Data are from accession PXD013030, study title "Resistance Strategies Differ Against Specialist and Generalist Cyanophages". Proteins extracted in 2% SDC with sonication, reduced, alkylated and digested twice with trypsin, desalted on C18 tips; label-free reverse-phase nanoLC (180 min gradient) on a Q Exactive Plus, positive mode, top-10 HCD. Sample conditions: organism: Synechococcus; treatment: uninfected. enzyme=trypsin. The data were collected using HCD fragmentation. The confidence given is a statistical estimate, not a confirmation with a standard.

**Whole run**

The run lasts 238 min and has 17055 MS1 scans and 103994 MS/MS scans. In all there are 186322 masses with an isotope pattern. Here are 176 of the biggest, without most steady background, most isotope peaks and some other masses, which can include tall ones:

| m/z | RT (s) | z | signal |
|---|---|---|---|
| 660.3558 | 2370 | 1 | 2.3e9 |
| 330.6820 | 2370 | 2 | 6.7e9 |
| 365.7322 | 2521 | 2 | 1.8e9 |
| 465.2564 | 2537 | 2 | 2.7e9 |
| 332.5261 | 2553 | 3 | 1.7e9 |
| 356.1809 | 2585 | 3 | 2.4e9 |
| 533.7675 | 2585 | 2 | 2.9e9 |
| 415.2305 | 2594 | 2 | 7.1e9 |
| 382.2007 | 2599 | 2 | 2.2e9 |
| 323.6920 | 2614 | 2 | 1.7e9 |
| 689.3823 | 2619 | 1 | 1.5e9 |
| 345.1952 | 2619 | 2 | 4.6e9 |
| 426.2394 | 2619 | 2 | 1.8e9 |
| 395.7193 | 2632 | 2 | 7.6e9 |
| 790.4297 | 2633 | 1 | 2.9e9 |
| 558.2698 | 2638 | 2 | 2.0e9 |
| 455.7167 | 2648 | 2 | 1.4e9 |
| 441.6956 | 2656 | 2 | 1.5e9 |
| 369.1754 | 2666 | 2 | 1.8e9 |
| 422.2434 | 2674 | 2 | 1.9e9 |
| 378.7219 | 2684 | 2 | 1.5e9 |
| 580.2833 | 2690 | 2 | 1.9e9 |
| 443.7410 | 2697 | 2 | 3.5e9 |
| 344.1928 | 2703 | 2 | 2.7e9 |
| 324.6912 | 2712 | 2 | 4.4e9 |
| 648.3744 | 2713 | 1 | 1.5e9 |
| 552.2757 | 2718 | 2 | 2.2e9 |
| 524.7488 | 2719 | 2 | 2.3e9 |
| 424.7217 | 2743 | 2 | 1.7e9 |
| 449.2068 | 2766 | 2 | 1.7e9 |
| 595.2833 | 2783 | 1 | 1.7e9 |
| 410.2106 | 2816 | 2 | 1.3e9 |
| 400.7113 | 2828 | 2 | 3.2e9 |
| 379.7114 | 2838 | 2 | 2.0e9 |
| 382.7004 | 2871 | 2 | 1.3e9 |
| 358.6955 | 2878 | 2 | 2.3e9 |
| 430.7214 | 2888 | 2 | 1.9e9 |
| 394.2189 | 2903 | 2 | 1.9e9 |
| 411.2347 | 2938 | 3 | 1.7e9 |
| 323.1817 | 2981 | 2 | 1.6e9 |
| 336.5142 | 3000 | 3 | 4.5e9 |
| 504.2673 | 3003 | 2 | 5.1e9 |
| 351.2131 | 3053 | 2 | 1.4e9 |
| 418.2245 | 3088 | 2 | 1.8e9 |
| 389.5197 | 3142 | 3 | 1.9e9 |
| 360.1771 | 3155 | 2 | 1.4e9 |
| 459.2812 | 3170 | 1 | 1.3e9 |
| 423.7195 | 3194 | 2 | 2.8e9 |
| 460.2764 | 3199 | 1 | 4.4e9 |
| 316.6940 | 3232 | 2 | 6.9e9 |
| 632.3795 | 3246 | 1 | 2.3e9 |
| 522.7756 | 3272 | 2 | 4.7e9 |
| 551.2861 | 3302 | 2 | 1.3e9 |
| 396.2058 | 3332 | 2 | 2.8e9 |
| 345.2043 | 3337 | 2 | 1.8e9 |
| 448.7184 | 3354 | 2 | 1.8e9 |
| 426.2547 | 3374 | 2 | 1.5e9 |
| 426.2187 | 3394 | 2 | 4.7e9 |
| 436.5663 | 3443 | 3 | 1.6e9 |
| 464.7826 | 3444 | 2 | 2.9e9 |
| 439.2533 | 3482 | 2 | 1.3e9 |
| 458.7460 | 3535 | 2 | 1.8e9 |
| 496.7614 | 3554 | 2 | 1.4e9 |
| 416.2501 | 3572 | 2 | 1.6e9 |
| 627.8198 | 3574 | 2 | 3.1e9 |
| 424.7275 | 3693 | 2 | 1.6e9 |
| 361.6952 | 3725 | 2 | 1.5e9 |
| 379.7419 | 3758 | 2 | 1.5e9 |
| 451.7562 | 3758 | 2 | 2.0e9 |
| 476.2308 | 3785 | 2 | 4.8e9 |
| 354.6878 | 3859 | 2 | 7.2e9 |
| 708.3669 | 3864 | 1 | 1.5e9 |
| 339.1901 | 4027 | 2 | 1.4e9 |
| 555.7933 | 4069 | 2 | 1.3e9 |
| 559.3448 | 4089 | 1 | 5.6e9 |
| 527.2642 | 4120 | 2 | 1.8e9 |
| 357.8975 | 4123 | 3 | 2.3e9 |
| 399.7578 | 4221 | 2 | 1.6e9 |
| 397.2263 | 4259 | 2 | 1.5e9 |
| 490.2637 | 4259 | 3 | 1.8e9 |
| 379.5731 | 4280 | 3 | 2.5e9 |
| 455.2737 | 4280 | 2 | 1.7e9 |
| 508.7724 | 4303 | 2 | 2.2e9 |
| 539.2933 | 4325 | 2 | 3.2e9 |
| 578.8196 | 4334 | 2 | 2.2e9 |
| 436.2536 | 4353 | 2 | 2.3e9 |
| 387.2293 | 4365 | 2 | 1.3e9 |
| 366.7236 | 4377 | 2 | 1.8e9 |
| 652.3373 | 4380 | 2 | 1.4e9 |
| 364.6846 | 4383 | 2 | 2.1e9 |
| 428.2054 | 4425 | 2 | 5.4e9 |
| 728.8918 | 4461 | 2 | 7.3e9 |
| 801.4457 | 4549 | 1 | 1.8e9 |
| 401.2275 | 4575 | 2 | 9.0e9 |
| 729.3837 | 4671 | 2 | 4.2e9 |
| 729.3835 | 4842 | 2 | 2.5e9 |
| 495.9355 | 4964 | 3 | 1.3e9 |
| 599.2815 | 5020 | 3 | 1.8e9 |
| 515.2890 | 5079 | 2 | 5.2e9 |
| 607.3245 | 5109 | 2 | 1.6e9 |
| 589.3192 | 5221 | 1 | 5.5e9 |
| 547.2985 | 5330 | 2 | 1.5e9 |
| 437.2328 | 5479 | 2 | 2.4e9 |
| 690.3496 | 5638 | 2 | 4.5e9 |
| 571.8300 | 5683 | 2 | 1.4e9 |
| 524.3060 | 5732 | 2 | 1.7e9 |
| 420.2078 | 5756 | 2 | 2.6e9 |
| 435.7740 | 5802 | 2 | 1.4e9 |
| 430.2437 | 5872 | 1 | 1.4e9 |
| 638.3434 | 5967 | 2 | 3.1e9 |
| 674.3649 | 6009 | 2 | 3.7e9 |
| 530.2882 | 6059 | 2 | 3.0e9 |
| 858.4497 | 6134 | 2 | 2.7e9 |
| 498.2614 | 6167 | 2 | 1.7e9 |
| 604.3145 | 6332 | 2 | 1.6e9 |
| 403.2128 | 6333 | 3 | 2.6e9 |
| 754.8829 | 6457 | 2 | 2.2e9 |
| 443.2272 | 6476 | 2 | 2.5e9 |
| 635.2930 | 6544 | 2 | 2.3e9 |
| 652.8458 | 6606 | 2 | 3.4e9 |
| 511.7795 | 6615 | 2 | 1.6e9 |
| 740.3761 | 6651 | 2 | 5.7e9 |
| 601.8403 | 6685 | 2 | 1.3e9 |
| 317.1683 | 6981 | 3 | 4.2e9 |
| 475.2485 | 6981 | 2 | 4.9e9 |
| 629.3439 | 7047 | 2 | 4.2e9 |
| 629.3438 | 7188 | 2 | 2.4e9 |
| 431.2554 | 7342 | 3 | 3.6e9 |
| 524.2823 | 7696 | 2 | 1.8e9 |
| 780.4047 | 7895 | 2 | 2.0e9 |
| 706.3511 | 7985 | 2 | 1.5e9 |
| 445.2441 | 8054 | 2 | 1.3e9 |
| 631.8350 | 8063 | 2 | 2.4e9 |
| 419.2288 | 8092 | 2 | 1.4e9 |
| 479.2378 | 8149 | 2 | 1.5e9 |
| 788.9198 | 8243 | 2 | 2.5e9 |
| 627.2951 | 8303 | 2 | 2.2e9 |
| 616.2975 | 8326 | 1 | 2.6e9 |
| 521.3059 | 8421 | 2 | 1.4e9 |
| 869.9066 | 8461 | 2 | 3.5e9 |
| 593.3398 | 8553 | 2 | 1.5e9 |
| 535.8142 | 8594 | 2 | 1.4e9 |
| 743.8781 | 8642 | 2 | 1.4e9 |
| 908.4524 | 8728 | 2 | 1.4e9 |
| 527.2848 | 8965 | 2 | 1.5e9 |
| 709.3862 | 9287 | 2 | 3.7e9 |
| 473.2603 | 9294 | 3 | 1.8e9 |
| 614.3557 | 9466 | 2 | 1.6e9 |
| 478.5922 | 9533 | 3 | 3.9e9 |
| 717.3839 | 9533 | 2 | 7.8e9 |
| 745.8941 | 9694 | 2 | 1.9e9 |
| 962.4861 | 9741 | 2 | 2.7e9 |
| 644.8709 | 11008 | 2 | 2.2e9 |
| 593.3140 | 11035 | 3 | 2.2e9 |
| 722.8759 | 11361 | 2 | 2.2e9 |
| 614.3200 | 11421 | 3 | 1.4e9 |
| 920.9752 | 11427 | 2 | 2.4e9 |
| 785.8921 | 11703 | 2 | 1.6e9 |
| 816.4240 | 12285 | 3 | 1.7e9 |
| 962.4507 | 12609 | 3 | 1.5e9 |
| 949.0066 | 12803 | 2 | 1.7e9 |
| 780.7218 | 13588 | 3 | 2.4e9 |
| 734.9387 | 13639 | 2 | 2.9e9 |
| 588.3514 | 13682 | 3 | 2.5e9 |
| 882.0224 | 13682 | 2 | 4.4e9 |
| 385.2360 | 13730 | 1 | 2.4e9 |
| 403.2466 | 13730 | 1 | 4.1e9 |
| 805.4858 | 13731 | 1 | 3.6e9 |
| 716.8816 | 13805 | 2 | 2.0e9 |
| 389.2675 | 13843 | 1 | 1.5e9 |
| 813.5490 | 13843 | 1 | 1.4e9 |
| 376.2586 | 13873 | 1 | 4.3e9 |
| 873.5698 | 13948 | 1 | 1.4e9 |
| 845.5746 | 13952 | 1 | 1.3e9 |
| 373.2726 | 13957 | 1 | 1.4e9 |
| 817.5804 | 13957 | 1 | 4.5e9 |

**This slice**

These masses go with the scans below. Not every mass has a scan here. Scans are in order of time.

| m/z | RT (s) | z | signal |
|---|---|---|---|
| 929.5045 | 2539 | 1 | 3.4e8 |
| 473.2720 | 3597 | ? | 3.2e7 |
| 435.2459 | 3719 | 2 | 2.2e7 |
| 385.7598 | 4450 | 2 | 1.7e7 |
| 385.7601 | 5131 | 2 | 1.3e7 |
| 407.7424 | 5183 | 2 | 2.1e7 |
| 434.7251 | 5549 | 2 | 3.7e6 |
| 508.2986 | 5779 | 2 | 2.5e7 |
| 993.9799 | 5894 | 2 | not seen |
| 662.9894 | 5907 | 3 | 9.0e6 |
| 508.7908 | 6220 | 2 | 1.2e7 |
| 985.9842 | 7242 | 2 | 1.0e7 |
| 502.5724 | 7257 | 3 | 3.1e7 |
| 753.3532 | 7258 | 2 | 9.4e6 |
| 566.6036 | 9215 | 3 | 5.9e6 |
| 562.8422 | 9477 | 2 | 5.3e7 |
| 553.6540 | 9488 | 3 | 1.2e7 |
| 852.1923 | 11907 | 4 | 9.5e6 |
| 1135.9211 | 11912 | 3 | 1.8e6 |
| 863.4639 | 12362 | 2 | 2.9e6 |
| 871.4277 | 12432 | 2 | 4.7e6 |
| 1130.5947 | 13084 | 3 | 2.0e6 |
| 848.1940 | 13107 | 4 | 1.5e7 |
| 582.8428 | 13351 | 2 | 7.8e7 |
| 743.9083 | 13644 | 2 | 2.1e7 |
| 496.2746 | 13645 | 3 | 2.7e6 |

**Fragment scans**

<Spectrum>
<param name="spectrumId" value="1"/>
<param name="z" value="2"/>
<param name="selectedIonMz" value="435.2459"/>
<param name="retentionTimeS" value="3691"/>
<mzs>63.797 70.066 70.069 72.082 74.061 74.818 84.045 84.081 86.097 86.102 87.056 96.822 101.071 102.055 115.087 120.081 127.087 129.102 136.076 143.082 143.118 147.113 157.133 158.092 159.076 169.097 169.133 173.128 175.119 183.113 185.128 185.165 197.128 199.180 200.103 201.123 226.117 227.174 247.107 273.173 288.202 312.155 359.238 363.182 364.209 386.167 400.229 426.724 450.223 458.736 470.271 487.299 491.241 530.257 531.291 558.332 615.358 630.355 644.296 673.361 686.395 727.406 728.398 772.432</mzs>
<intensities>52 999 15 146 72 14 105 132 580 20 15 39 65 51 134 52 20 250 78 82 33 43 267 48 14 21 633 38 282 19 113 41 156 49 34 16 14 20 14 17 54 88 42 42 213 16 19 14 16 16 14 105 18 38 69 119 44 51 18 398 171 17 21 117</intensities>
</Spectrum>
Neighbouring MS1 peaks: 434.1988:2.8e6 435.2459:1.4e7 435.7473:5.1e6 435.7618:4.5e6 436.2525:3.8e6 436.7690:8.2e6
Ions assigned:
y1: 175.12
y2: 288.20
y3: 359.24
y4: 487.30
y5: 558.33
y6: 673.36
y7: 772.43
b2: 197.13
b3: 312.16
y1-NH3: 158.09
y4-NH3: 470.27
a2: 169.13
internal AL-CO: 157.13
internal AL: 185.13
internal AQ: 200.10
internal DAQA: 386.17
imm(P): 70.07
imm(V): 72.08
imm(Q-NH3): 84.05
imm(L/I): 86.10
imm(Q): 101.07
Suggested sequence: PVDAQALR (99%)

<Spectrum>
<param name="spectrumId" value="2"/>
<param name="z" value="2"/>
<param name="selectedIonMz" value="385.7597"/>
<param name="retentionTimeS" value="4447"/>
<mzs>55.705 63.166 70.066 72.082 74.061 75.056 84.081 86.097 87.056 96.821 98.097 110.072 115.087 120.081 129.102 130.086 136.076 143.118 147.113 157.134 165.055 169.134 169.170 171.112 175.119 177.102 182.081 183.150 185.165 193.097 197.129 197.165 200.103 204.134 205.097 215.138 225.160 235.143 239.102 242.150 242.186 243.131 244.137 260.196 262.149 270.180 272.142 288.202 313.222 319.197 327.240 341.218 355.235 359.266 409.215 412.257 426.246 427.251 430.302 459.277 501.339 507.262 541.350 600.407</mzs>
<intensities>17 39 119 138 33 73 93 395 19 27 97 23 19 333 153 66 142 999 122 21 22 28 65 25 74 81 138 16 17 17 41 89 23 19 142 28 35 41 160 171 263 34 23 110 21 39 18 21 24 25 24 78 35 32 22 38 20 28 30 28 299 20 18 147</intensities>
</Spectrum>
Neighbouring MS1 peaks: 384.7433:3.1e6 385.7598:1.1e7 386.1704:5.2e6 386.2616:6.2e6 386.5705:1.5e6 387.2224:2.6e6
Ions assigned:
y1: 147.11
y2: 260.20
b3: 313.22
y1-H2O: 129.10
y1-NH3: 130.09
y2-H2O: 242.19
imm(P): 70.07
imm(T): 74.06
imm(K-NH3): 84.08
imm(L/I): 86.10
Suggested sequence: KALTPIK (85%)

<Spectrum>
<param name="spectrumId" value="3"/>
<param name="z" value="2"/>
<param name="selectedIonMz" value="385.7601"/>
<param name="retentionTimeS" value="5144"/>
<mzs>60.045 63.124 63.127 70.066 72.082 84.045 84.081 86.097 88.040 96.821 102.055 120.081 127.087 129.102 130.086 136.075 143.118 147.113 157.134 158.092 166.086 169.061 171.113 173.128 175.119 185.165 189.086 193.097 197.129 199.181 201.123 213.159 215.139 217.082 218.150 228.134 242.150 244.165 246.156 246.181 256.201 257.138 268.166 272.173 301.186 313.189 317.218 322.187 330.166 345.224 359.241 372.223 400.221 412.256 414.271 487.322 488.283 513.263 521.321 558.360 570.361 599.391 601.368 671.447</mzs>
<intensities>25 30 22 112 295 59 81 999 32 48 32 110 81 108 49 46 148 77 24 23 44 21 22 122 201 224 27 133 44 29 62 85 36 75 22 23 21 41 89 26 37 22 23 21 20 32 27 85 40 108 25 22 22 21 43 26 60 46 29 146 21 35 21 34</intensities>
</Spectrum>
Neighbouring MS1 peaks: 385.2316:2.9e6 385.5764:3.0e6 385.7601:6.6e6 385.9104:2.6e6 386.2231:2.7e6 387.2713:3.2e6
Ions assigned:
y1: 147.11
b4: 414.27
y1-H2O: 129.10
y1-NH3: 130.09
imm(P): 70.07
imm(K-NH3): 84.08
imm(L/I): 86.10
Suggested sequence: KALTPIK (35%)

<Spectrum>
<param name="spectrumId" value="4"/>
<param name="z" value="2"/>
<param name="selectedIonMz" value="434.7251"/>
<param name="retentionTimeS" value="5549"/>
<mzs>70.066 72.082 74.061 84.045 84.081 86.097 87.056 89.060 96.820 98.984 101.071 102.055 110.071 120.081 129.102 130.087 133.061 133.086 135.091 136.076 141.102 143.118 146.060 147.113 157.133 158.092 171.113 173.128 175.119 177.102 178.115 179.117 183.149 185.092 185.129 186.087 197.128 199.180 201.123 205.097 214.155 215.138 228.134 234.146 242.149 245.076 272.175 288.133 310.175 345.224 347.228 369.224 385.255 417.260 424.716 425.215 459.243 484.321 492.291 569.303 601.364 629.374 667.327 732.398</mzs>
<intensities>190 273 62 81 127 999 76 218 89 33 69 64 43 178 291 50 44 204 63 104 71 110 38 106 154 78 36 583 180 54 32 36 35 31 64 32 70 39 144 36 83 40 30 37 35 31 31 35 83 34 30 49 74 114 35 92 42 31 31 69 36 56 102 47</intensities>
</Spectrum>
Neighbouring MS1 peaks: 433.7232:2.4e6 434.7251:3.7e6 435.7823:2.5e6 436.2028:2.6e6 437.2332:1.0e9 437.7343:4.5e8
Ions assigned: none made
Suggested sequence: unidentified

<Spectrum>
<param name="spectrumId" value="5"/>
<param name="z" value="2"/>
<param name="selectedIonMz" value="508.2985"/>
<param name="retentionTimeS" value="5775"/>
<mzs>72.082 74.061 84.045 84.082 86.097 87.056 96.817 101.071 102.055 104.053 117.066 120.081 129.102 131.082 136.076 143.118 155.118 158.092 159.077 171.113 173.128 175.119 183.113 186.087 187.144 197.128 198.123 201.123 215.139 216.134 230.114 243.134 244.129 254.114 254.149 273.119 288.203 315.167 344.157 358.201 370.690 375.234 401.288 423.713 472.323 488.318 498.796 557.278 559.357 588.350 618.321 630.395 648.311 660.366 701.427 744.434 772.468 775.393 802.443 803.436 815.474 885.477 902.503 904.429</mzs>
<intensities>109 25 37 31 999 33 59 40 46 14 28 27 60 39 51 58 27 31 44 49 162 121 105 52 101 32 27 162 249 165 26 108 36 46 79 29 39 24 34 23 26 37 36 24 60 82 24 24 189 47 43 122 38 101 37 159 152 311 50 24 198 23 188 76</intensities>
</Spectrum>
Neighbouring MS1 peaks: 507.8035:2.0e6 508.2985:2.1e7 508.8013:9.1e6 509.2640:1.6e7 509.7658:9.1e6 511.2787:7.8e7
Ions assigned:
y1: 175.12
y6: 630.40
y7: 744.43
y8: 815.47
b2: 201.12
y1-NH3: 158.09
b2-H2O: 183.11
b3-H2O: 254.15
a2: 173.13
imm(T): 74.06
imm(L/I): 86.10
imm(N): 87.06
Suggested sequence: SLANGLTIAR (70%); or LSANGLTIAR (5%)

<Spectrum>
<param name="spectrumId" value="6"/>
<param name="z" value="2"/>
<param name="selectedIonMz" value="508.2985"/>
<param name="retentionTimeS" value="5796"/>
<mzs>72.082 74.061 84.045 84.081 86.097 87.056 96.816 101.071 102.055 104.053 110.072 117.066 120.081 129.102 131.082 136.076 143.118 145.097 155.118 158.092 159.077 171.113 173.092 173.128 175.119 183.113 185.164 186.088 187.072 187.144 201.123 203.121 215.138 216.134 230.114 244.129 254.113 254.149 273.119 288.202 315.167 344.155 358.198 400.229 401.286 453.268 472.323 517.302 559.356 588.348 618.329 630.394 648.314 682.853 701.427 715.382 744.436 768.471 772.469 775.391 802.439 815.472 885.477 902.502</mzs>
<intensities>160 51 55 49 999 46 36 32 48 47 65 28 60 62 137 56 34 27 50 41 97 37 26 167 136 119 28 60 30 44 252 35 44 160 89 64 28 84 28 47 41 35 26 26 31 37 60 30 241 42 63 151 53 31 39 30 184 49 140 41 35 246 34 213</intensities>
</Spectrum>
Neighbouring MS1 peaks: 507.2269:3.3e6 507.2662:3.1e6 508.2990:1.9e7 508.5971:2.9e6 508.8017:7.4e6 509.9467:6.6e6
Ions assigned:
y1: 175.12
y6: 630.39
y7: 744.44
y8: 815.47
b2: 201.12
y1-NH3: 158.09
b2-H2O: 183.11
b3-H2O: 254.15
a2: 173.13
internal GL-CO: 143.12
internal GL: 171.11
internal AN: 186.09
internal LT-CO: 187.14
internal LT: 215.14
imm(T): 74.06
imm(L/I): 86.10
imm(N): 87.06
Suggested sequence: SLANGLTIAR (70%)

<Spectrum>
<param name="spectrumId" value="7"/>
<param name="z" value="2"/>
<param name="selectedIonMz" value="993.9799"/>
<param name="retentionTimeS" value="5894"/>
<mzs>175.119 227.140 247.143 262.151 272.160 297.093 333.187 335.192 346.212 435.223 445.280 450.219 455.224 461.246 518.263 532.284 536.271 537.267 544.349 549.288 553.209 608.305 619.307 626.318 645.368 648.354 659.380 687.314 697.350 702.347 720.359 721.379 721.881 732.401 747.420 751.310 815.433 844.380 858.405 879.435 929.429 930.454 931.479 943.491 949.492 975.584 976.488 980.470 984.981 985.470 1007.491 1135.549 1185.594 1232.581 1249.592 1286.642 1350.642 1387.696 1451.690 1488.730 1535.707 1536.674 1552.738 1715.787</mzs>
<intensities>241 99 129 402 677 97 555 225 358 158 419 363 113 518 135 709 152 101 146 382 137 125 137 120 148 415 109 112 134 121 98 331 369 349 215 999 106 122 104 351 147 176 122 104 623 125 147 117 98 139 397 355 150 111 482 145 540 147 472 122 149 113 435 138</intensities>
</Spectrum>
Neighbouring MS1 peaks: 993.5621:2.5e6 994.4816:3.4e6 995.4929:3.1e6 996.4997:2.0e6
Ions assigned:
y1: 175.12
y2: 262.15
y3: 333.19
y4: 461.25
y5: 532.28
y6: 645.37
y7: 732.40
y8: 879.44
y9: 1007.49
y10: 1135.55
y11: 1249.59
y12: 1350.64
y13: 1451.69
y14: 1552.74
y15: 1715.79
y15++: 858.41
b3: 272.16
b4: 435.22
b5: 536.27
b9: 980.47
y8-CH4SO: 815.43
y9-CH4SO: 943.49
y11-CH4SO: 1185.59
y12-CH4SO: 1286.64
y13-CH4SO: 1387.70
y14-CH4SO: 1488.73
y14-NH3: 1535.71
b5-H2O: 518.26
b6-H2O: 619.31
b7-H2O: 720.36
precursor-H2O++: 984.98
precursor-NH3++: 985.47
Suggested sequence: SAIYTTTNQQM[Oxidation]SLAQASR (99%)

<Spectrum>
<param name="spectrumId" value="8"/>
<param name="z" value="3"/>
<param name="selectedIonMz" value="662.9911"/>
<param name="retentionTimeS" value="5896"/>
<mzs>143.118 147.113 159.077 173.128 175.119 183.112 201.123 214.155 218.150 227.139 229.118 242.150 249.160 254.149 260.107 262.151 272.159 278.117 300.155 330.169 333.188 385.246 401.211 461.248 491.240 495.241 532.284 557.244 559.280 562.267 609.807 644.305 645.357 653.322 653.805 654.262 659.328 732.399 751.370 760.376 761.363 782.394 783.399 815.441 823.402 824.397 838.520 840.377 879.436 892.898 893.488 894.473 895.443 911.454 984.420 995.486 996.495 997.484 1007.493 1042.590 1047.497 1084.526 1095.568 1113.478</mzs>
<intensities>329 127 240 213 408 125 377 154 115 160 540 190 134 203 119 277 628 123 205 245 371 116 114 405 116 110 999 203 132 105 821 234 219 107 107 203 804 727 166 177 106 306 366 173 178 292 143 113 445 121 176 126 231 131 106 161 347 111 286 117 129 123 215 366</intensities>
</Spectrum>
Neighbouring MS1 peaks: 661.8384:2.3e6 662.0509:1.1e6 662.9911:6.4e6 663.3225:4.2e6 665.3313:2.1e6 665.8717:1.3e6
The same neutral mass as scan 7, in a different charge state and at about the same time. Recurring here: that scan's y1, y2, y3, y4, y5, y7, y8 and y9.
Ions assigned:
y1: 175.12
y2: 262.15
y3: 333.19
y4: 461.25
y5: 532.28
y7: 732.40
y8: 879.44
y9: 1007.49
b2: 159.08
b3: 272.16
y8-CH4SO: 815.44
y9-H2O++: 495.24
y10-H2O++: 559.28
b3-H2O: 254.15
Suggested sequence: SAIYTTTNQQM[Oxidation]SLAQASR (99%)

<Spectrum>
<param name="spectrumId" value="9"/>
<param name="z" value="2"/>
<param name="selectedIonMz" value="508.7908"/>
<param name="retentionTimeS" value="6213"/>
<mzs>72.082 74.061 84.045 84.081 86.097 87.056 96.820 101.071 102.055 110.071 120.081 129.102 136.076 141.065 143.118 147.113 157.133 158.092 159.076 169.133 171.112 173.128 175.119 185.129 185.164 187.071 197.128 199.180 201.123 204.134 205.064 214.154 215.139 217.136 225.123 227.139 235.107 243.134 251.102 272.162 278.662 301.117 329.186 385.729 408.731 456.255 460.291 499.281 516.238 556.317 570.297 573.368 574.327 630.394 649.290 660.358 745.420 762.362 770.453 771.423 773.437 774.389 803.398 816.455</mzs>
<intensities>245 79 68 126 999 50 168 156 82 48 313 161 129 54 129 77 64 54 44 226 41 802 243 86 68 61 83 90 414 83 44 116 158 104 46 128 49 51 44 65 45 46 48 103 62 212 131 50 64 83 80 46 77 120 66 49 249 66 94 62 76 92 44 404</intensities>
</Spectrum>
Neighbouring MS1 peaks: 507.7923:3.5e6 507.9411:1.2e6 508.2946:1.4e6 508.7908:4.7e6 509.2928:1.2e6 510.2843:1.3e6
Ions assigned:
y1: 175.12
y4: 460.29
y5: 573.37
y6: 630.39
y7: 745.42
y8: 816.46
y8++: 408.73
b2: 201.12
b3: 272.16
b8: 771.42
y1-NH3: 158.09
a2: 173.13
internal GL-CO: 143.12
internal LA-CO: 157.13
internal AN[Deamidated]-CO: 159.08
internal GL: 171.11
internal LA: 185.13
internal AN[Deamidated]: 187.07
internal LT-H2O: 197.13
internal LT: 215.14
imm(T): 74.06
imm(L/I): 86.10
Suggested sequence: SLAN[Deamidated]GLTIAR (99%)

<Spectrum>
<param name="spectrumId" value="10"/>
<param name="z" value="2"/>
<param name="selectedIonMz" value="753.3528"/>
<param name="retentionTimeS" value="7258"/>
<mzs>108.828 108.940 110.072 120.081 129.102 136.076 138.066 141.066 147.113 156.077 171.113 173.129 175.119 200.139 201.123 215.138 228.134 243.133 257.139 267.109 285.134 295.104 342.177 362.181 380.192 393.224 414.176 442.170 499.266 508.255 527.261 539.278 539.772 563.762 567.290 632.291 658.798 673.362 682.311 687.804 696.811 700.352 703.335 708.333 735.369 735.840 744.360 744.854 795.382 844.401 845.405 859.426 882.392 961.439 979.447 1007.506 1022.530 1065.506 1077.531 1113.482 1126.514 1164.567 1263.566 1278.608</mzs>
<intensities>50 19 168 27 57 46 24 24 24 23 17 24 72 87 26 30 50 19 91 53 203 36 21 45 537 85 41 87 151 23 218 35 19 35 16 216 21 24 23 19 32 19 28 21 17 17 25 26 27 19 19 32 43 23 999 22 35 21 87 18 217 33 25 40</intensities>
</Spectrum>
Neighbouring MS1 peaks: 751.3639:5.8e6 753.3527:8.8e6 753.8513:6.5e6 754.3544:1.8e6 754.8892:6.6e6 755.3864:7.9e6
Ions assigned:
y1: 175.12
y3: 393.22
y4: 508.26
y6: 708.33
y8: 882.39
y9: 979.45
y10: 1126.51
y10++: 563.76
y11: 1263.57
y11++: 632.29
y12++: 696.81
b2: 243.13
b3: 380.19
b4: 527.26
b10: 1113.48
y9-H2O: 961.44
y12-H2O++: 687.80
b3-H2O: 362.18
a2: 215.14
a4: 499.27
internal HF-CO: 257.14
internal EH: 267.11
internal HF: 285.13
internal EHF: 414.18
imm(H): 110.07
imm(F): 120.08
Suggested sequence: IEHFPSSAEDFAR (99%)

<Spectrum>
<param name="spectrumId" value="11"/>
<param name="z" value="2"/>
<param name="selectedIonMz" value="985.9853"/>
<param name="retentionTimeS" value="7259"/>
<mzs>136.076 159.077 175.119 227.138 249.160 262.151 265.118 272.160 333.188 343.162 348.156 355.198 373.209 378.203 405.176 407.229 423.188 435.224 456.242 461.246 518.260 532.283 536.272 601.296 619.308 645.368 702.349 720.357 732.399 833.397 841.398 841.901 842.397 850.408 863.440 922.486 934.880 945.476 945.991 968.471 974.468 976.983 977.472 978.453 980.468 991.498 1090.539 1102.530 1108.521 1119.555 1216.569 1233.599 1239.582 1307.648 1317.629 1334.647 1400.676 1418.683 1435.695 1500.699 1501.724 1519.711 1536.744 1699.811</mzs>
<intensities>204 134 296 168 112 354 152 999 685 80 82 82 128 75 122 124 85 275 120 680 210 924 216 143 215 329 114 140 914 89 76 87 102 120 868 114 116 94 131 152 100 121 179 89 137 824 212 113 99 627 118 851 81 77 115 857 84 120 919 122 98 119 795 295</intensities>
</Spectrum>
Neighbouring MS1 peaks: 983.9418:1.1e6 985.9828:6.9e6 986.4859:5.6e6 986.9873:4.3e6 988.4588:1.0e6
Against scan 7, this peptide measures about 15.99 Da lighter. Shared peaks include that scan's b9, y1, y2, y3, y4, y5, y6 and y7. Moved by the same mass: scan 7's y8 to 863.44, y9 to 991.50, y10 to 1119.56, y11 to 1233.60, y12 to 1334.65.
Ions assigned:
y1: 175.12
y2: 262.15
y3: 333.19
y4: 461.25
y5: 532.28
y6: 645.37
y7: 732.40
y8: 863.44
y9: 991.50
y10: 1119.56
y11: 1233.60
y12: 1334.65
y13: 1435.70
y14: 1536.74
y15: 1699.81
y15++: 850.41
b2: 159.08
b3: 272.16
b4: 435.22
b5: 536.27
b9: 980.47
b10: 1108.52
y9-NH3: 974.47
y10-NH3: 1102.53
y11-NH3: 1216.57
y12-NH3: 1317.63
y14-NH3: 1519.71
y15-H2O++: 841.40
y15-NH3++: 841.90
b5-H2O: 518.26
b6-H2O: 619.31
b7-H2O: 720.36
a4: 407.23
precursor-H2O++: 976.98
precursor-NH3++: 977.47
internal YT: 265.12
internal IYT: 378.20
imm(Y): 136.08
y15-NH3++ M+1: 842.40
Suggested sequence: SAIYTTTNQQMSLAQASR (99%)

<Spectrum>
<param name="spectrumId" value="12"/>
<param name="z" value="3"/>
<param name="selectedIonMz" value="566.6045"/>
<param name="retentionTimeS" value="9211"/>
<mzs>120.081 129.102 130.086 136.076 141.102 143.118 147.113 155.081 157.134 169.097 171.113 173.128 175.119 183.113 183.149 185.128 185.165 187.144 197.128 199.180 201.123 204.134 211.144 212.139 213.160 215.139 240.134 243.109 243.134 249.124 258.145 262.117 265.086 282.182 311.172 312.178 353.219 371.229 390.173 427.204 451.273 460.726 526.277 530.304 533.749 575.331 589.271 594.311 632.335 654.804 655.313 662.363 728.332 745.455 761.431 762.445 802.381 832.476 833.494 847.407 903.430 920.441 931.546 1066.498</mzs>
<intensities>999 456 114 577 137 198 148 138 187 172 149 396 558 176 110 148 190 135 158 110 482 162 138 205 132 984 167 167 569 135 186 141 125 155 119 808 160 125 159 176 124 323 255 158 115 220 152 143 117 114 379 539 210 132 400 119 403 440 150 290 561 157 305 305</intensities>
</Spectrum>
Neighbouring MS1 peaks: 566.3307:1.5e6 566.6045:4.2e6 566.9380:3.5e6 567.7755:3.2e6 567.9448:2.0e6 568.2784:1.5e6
Ions assigned:
y1: 175.12
y2: 312.18
y3: 427.20
y4: 526.28
y5: 655.31
y6: 802.38
y7: 903.43
y8: 1066.50
y8++: 533.75
y10++: 654.80
y11++: 728.33
b2: 243.13
y9-NH3++: 589.27
a2: 215.14
internal NQ: 243.11
internal TF: 249.12
internal FN: 262.12
imm(F): 120.08
imm(Y): 136.08
Suggested sequence: LEFNQYTFEVDHR (99%)

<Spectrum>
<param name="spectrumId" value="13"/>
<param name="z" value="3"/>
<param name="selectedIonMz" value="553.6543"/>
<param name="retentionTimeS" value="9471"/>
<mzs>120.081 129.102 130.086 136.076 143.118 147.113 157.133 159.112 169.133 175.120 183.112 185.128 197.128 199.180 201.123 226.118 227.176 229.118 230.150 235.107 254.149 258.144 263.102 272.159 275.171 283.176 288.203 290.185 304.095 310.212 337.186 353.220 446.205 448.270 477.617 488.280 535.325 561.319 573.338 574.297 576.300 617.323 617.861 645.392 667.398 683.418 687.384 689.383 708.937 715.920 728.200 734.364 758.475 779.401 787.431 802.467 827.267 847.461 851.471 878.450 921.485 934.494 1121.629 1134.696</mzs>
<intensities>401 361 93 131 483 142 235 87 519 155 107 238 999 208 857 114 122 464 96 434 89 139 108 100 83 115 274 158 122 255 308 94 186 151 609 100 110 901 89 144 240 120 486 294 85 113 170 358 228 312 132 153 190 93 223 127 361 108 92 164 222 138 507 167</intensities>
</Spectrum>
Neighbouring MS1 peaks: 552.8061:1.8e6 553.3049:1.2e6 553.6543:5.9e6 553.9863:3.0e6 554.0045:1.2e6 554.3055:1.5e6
Ions assigned:
y1: 147.11
y2: 275.17
y6: 645.39
y7: 758.48
y8++: 448.27
y10: 1121.63
y10++: 561.32
y11++: 617.86
y12++: 667.40
y13++: 715.92
y13+++: 477.62
b2: 229.12
y1-H2O: 129.10
y1-NH3: 130.09
y2-NH3: 258.14
a2: 201.12
internal LSA-H2O: 254.15
internal LSA: 272.16
internal PVI: 310.21
Suggested sequence: VEPVIPEHLSAVLQK (99%)

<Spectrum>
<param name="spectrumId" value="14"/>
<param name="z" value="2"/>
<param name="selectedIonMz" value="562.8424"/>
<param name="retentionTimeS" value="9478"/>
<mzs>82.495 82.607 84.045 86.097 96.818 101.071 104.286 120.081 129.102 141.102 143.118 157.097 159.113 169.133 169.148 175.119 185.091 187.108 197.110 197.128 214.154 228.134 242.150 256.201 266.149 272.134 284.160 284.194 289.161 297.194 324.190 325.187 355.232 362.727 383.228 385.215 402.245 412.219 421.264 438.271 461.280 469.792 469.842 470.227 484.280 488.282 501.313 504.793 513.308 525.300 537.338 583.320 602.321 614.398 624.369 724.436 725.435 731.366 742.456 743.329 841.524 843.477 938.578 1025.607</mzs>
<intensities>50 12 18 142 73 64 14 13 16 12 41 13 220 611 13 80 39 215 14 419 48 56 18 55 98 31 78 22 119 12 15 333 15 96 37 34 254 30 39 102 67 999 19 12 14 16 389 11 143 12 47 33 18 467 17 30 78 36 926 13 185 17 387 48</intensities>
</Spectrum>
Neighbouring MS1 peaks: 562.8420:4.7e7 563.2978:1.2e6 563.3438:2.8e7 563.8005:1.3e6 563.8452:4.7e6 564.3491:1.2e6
Ions assigned:
y1: 175.12
y2: 289.16
y3: 402.25
y4: 501.31
y5: 614.40
y6: 742.46
y7: 841.52
y7++: 421.26
y8: 938.58
y8++: 469.79
y9: 1025.61
y9++: 513.31
b2: 187.11
b3: 284.16
b4: 383.23
b6: 624.37
y2-NH3: 272.13
y3-NH3: 385.22
y6-NH3: 725.44
y8-NH3++: 461.28
y9-NH3++: 504.79
b3-H2O: 266.15
a2: 159.11
a4: 355.23
internal SP-CO: 157.10
internal PV-CO: 169.13
internal SP: 185.09
internal PV: 197.13
internal QL-CO: 214.15
internal VQ: 228.13
internal QL: 242.15
internal PVQ: 325.19
internal SPVQ: 412.22
internal PVQL: 438.27
internal PVQLV: 537.34
imm(Q-NH3): 84.05
imm(L/I): 86.10
imm(Q): 101.07
Suggested sequence: VSPVQLVLNR (99%)

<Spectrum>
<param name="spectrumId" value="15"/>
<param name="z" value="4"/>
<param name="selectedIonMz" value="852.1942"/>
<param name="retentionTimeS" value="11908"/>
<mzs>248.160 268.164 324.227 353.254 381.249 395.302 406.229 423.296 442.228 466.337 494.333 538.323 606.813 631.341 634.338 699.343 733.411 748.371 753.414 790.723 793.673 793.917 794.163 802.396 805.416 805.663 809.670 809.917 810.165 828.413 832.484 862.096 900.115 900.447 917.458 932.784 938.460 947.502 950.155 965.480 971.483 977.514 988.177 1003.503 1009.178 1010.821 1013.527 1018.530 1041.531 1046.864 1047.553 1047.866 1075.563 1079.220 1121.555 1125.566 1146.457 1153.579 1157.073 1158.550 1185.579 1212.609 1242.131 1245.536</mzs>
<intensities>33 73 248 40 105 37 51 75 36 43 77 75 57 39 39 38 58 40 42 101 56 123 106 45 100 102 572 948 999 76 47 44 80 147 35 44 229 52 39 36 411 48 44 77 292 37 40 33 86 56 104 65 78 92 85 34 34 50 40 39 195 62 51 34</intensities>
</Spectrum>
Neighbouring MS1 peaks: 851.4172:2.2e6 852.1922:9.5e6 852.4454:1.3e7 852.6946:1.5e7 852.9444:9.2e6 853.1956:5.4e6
Ions assigned:
y2: 248.16
y4: 406.23
y6: 634.34
y7: 733.41
y8: 832.48
y9: 947.50
y10: 1018.53
y11: 1075.56
y12: 1212.61
y12++: 606.81
y18++: 977.51
y20++: 1041.53
y21++: 1121.56
y22++: 1157.07
y23++: 1185.58
y23+++: 790.72
y24++: 1242.13
y24+++: 828.41
y25+++: 862.10
y26+++: 900.12
y27+++: 938.46
y28+++: 971.48
y29+++: 1009.18
y30+++: 1046.86
y31+++: 1079.22
y31++++: 809.67
b3: 268.16
b4: 381.25
b5: 494.33
y23-CH4SO++: 1153.58
a4: 353.25
a5: 466.34
internal IPL: 324.23
internal PLIV: 423.30
internal IVDN: 442.23
internal PLIVD: 538.32
y31++++ M+1: 809.92
y31++++ M+2: 810.17
y26+++ M+1: 900.45
Suggested sequence: GIPLIVDNTLGAC[Carbamidomethyl]GALM[Oxidation]RPIDHGADVVVESATK (99%)

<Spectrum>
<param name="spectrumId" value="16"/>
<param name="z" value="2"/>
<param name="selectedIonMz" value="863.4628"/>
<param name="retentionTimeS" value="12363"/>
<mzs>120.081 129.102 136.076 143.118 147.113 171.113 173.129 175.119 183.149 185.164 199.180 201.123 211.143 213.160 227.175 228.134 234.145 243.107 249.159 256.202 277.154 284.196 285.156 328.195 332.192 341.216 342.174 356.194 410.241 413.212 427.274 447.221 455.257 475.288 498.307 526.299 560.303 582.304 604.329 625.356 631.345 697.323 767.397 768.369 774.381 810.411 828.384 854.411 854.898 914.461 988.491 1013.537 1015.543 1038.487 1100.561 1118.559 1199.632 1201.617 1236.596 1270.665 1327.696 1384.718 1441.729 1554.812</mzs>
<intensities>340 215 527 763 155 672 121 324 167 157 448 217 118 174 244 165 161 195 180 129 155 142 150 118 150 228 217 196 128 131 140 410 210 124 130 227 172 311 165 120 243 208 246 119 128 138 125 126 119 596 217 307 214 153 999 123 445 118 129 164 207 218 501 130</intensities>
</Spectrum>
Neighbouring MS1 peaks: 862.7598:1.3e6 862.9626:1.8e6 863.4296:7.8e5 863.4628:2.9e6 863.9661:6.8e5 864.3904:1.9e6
Ions assigned:
y1: 147.11
y2: 234.15
y4: 475.29
y5: 604.33
y6: 767.40
y7: 914.46
y8: 1013.54
y9: 1100.56
y10: 1199.63
y11: 1270.67
y12: 1327.70
y13: 1384.72
y14: 1441.73
y15: 1554.81
b2: 171.11
b3: 284.20
b4: 341.22
b6: 455.26
b7: 526.30
y1-H2O: 129.10
a2: 143.12
a3: 256.20
a7: 498.31
internal LS-CO: 173.13
internal VL-CO: 185.16
internal LS: 201.12
internal VL: 213.16
internal LGG: 228.13
internal GGGA: 243.11
internal LGGG: 285.16
imm(F): 120.08
imm(Y): 136.08
Suggested sequence: AVLGGGAVSVFYEQLSK as its M+1 isotope (99%)

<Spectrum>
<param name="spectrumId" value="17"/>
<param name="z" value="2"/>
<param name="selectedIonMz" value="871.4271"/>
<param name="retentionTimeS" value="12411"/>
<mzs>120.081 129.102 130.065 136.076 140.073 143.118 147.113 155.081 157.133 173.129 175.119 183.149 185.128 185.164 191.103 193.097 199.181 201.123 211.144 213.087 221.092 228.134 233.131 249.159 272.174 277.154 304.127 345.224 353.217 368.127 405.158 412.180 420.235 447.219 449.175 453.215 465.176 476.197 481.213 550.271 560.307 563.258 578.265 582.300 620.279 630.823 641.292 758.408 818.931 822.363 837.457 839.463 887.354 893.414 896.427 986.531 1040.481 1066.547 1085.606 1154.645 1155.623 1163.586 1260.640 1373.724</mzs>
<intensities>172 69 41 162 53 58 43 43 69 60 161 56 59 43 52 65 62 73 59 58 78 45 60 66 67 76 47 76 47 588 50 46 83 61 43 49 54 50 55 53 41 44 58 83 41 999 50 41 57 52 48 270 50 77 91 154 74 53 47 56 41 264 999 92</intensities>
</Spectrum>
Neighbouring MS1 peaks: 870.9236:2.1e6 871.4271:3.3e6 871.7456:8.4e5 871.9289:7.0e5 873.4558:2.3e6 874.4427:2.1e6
Ions assigned:
y1: 175.12
y5: 563.26
y8: 896.43
y11: 1163.59
y11++: 582.30
y12: 1260.64
y12++: 630.82
y13: 1373.72
b2: 221.09
b3: 368.13
b4: 481.21
b5: 578.27
b3-CH4SO: 304.13
a2: 193.10
a4: 453.22
a5: 550.27
internal PG: 155.08
internal LS-CO: 173.13
internal LP-CO: 183.15
internal LS: 201.12
internal LP: 211.14
imm(F): 120.08
imm(Y): 136.08
Suggested sequence: GYM[Oxidation]LPPGLSFVAMGER as its M+1 isotope (99%)

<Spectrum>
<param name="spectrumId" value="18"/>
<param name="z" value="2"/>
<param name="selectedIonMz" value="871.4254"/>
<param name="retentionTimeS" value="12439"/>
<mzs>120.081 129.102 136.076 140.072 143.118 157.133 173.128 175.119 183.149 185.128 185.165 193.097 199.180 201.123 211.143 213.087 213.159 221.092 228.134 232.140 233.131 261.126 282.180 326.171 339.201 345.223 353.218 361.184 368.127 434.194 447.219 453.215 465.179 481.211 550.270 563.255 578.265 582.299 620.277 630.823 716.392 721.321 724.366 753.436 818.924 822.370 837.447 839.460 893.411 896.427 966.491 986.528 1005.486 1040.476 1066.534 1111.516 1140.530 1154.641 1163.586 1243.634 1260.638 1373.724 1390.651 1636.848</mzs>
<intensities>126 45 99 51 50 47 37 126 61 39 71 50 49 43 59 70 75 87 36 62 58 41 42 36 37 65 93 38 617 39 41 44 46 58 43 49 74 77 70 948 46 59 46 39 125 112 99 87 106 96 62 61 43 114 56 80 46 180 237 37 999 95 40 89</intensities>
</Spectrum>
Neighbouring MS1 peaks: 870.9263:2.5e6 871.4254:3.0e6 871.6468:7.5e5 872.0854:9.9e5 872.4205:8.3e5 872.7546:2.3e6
Ions assigned:
y1: 175.12
y3: 361.18
y5: 563.26
y8: 896.43
y10: 1066.53
y11: 1163.59
y11++: 582.30
y12: 1260.64
y12++: 630.82
y13: 1373.72
b2: 221.09
b3: 368.13
b4: 481.21
b5: 578.27
a2: 193.10
a4: 453.22
a5: 550.27
internal LS-CO: 173.13
internal LP-CO: 183.15
internal LS: 201.12
internal LP: 211.14
internal M[Oxidation]L-CO: 233.13
internal M[Oxidation]L: 261.13
imm(F): 120.08
imm(Y): 136.08
Suggested sequence: GYM[Oxidation]LPPGLSFVAMGER as its M+1 isotope (99%)

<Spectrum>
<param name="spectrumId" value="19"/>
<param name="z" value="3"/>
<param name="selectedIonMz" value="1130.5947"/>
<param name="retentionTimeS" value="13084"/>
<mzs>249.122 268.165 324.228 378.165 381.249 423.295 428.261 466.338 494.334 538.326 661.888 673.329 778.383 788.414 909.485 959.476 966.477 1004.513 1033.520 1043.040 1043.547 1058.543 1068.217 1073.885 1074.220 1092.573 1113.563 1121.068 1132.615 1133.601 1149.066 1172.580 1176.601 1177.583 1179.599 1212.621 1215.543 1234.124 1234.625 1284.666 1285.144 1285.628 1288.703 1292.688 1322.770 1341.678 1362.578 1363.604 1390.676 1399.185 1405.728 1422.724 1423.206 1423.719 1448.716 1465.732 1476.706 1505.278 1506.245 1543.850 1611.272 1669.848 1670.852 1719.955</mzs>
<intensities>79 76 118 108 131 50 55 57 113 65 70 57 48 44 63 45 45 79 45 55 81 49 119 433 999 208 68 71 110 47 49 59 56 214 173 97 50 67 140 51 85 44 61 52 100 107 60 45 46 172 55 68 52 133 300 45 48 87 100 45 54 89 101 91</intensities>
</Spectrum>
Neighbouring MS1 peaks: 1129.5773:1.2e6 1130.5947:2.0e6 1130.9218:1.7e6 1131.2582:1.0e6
Relative to scan 15, the neutral mass is about 15.99 Da lighter. The peaks in common include that scan's b3, b4, b5 and y12. Shifted by that mass, divided by the ion's charge: scan 15's y21++ to 1113.56, y22++ to 1149.07, y23++ to 1177.58, y24++ to 1234.12, y31+++ to 1073.89.
Ions assigned:
y12: 1212.62
y21++: 1113.56
y22++: 1149.07
y23++: 1177.58
y24++: 1234.12
y26++: 1341.68
y27++: 1399.19
y28++: 1448.72
y31+++: 1073.89
b3: 268.17
b4: 381.25
b5: 494.33
y11-NH3: 1058.54
y14-H2O: 1422.72
y14-NH3: 1423.72
y27-NH3++: 1390.68
a5: 466.34
internal IPL: 324.23
internal PLIV: 423.30
internal PLIVD: 538.33
y31+++ M+1: 1074.22
y24++ M+1: 1234.63
Suggested sequence: GIPLIVDNTLGAC[Carbamidomethyl]GALMRPIDHGADVVVESATK (90%)

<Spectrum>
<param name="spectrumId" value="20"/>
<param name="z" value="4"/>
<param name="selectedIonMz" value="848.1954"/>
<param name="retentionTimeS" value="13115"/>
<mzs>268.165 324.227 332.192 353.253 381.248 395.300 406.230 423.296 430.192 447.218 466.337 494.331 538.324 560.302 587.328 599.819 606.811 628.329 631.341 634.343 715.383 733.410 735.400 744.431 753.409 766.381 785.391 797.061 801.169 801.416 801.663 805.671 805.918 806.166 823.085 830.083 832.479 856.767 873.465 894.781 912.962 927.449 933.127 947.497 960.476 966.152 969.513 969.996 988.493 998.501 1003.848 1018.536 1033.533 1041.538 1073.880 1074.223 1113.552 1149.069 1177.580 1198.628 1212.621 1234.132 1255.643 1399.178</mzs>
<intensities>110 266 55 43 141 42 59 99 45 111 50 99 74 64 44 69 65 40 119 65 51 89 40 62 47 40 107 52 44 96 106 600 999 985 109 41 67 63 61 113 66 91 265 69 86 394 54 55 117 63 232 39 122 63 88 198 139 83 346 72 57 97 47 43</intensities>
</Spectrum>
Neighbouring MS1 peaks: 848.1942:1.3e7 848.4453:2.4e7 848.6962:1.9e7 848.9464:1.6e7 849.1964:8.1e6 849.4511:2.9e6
Same neutral mass as scan 19, at another charge. Recurring here: that scan's b5, y12, y21++, y22++, y23++, y24++, y27++ and y31+++.
Ions assigned:
y4: 406.23
y6: 634.34
y7: 733.41
y8: 832.48
y9: 947.50
y10: 1018.54
y12: 1212.62
y12++: 606.81
y17++: 912.96
y18++: 969.51
y20++: 1033.53
y21++: 1113.55
y22++: 1149.07
y22+++: 766.38
y23++: 1177.58
y23+++: 785.39
y24++: 1234.13
y24+++: 823.09
y25+++: 856.77
y26+++: 894.78
y27++: 1399.18
y27+++: 933.13
y28+++: 966.15
y29+++: 1003.85
y30+++: 1041.54
y31+++: 1073.88
y31++++: 805.67
b3: 268.17
b4: 381.25
b5: 494.33
a4: 353.25
a5: 466.34
internal IPL: 324.23
internal PLIV: 423.30
internal VDNT: 430.19
internal PLIVD: 538.32
y31++++ M+1: 805.92
y31++++ M+2: 806.17
y31+++ M+1: 1074.22
Suggested sequence: GIPLIVDNTLGAC[Carbamidomethyl]GALMRPIDHGADVVVESATK (99%)

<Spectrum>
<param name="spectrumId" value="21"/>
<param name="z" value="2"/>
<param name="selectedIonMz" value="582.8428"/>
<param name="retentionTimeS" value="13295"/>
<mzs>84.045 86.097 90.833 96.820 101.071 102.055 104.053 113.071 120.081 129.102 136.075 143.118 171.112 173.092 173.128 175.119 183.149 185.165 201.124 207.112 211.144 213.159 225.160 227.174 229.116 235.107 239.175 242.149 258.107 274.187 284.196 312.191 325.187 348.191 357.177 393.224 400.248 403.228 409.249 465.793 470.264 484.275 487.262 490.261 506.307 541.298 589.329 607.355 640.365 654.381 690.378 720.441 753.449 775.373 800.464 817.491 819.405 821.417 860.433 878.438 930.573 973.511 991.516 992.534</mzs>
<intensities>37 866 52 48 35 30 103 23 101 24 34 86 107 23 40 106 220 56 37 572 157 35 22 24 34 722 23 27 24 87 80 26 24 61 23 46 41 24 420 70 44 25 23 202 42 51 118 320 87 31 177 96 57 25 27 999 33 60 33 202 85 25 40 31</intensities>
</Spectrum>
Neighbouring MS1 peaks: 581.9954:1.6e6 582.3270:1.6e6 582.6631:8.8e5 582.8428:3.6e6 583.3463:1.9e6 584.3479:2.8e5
Ions assigned:
y1: 175.12
y3: 393.22
y4: 506.31
y5: 607.36
y6: 720.44
y7: 817.49
y7++: 409.25
y8: 930.57
y8++: 465.79
b2: 235.11
b3: 348.19
y7-NH3: 800.46
y7-H2O++: 400.25
a2: 207.11
internal LP-CO: 183.15
internal LP: 211.14
internal PIT: 312.19
imm(L/I): 86.10
imm(F): 120.08
Suggested sequence: SFLPITLFAR (99%)

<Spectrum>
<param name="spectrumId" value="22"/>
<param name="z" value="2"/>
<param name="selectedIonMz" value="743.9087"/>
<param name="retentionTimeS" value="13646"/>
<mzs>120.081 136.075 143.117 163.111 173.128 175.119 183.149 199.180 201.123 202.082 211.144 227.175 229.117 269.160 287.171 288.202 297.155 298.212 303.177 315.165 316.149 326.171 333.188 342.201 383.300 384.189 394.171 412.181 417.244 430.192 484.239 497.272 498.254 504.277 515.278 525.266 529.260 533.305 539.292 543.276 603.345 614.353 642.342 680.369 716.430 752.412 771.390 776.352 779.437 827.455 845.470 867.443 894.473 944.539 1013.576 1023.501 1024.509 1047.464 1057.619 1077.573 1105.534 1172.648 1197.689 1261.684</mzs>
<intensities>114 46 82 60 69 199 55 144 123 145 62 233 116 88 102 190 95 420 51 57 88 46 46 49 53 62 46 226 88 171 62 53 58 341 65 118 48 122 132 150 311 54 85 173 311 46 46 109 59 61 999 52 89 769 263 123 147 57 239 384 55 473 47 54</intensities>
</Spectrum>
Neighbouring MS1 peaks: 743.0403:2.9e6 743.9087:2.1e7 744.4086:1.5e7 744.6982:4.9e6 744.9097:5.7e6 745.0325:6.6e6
Ions assigned:
y1: 175.12
y2: 288.20
y3: 417.24
y4: 504.28
y5: 603.35
y6: 716.43
y7: 845.47
y8: 944.54
y9: 1057.62
y10: 1172.65
b3: 202.08
b4: 315.17
b5: 430.19
b6: 543.28
b7: 642.34
b8: 771.39
y7-H2O: 827.46
b4-H2O: 297.16
b5-H2O: 412.18
b6-H2O: 525.27
a4: 287.17
a6: 515.28
a7: 614.35
internal SL-CO: 173.13
internal SL: 201.12
internal LD: 229.12
internal SLD: 316.15
internal LDL: 342.20
Suggested sequence: GGSLDLVELVSELR (99%)

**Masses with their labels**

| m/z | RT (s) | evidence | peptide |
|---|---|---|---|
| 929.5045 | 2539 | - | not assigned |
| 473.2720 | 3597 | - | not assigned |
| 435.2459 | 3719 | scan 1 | PVDAQALR |
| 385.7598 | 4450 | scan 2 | KALTPIK |
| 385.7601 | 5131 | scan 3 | KALTPIK (only a guess) |
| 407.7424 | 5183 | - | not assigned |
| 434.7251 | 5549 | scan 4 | not assigned |
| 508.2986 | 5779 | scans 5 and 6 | SLANGLTIAR (uncertain) |
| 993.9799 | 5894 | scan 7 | SAIYTTTNQQM[Oxidation]SLAQASR |
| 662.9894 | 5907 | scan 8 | SAIYTTTNQQM[Oxidation]SLAQASR |
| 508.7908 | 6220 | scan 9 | SLAN[Deamidated]GLTIAR |
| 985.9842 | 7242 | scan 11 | SAIYTTTNQQMSLAQASR |
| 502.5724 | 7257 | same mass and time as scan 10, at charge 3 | IEHFPSSAEDFAR |
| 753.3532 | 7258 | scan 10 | IEHFPSSAEDFAR |
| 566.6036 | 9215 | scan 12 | LEFNQYTFEVDHR |
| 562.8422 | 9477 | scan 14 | VSPVQLVLNR |
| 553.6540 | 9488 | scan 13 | VEPVIPEHLSAVLQK |
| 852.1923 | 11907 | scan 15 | GIPLIVDNTLGAC[Carbamidomethyl]GALM[Oxidation]RPIDHGADVVVESATK |
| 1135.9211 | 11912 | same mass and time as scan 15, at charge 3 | GIPLIVDNTLGAC[Carbamidomethyl]GALM[Oxidation]RPIDHGADVVVESATK |
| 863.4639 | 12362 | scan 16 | AVLGGGAVSVFYEQLSK as its M+1 isotope |
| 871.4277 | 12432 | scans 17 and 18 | GYM[Oxidation]LPPGLSFVAMGER as its M+1 isotope |
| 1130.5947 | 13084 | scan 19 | GIPLIVDNTLGAC[Carbamidomethyl]GALMRPIDHGADVVVESATK |
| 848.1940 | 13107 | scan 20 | GIPLIVDNTLGAC[Carbamidomethyl]GALMRPIDHGADVVVESATK |
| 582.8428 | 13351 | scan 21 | SFLPITLFAR |
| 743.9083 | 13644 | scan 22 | GGSLDLVELVSELR |
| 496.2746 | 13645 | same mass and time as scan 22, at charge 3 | GGSLDLVELVSELR |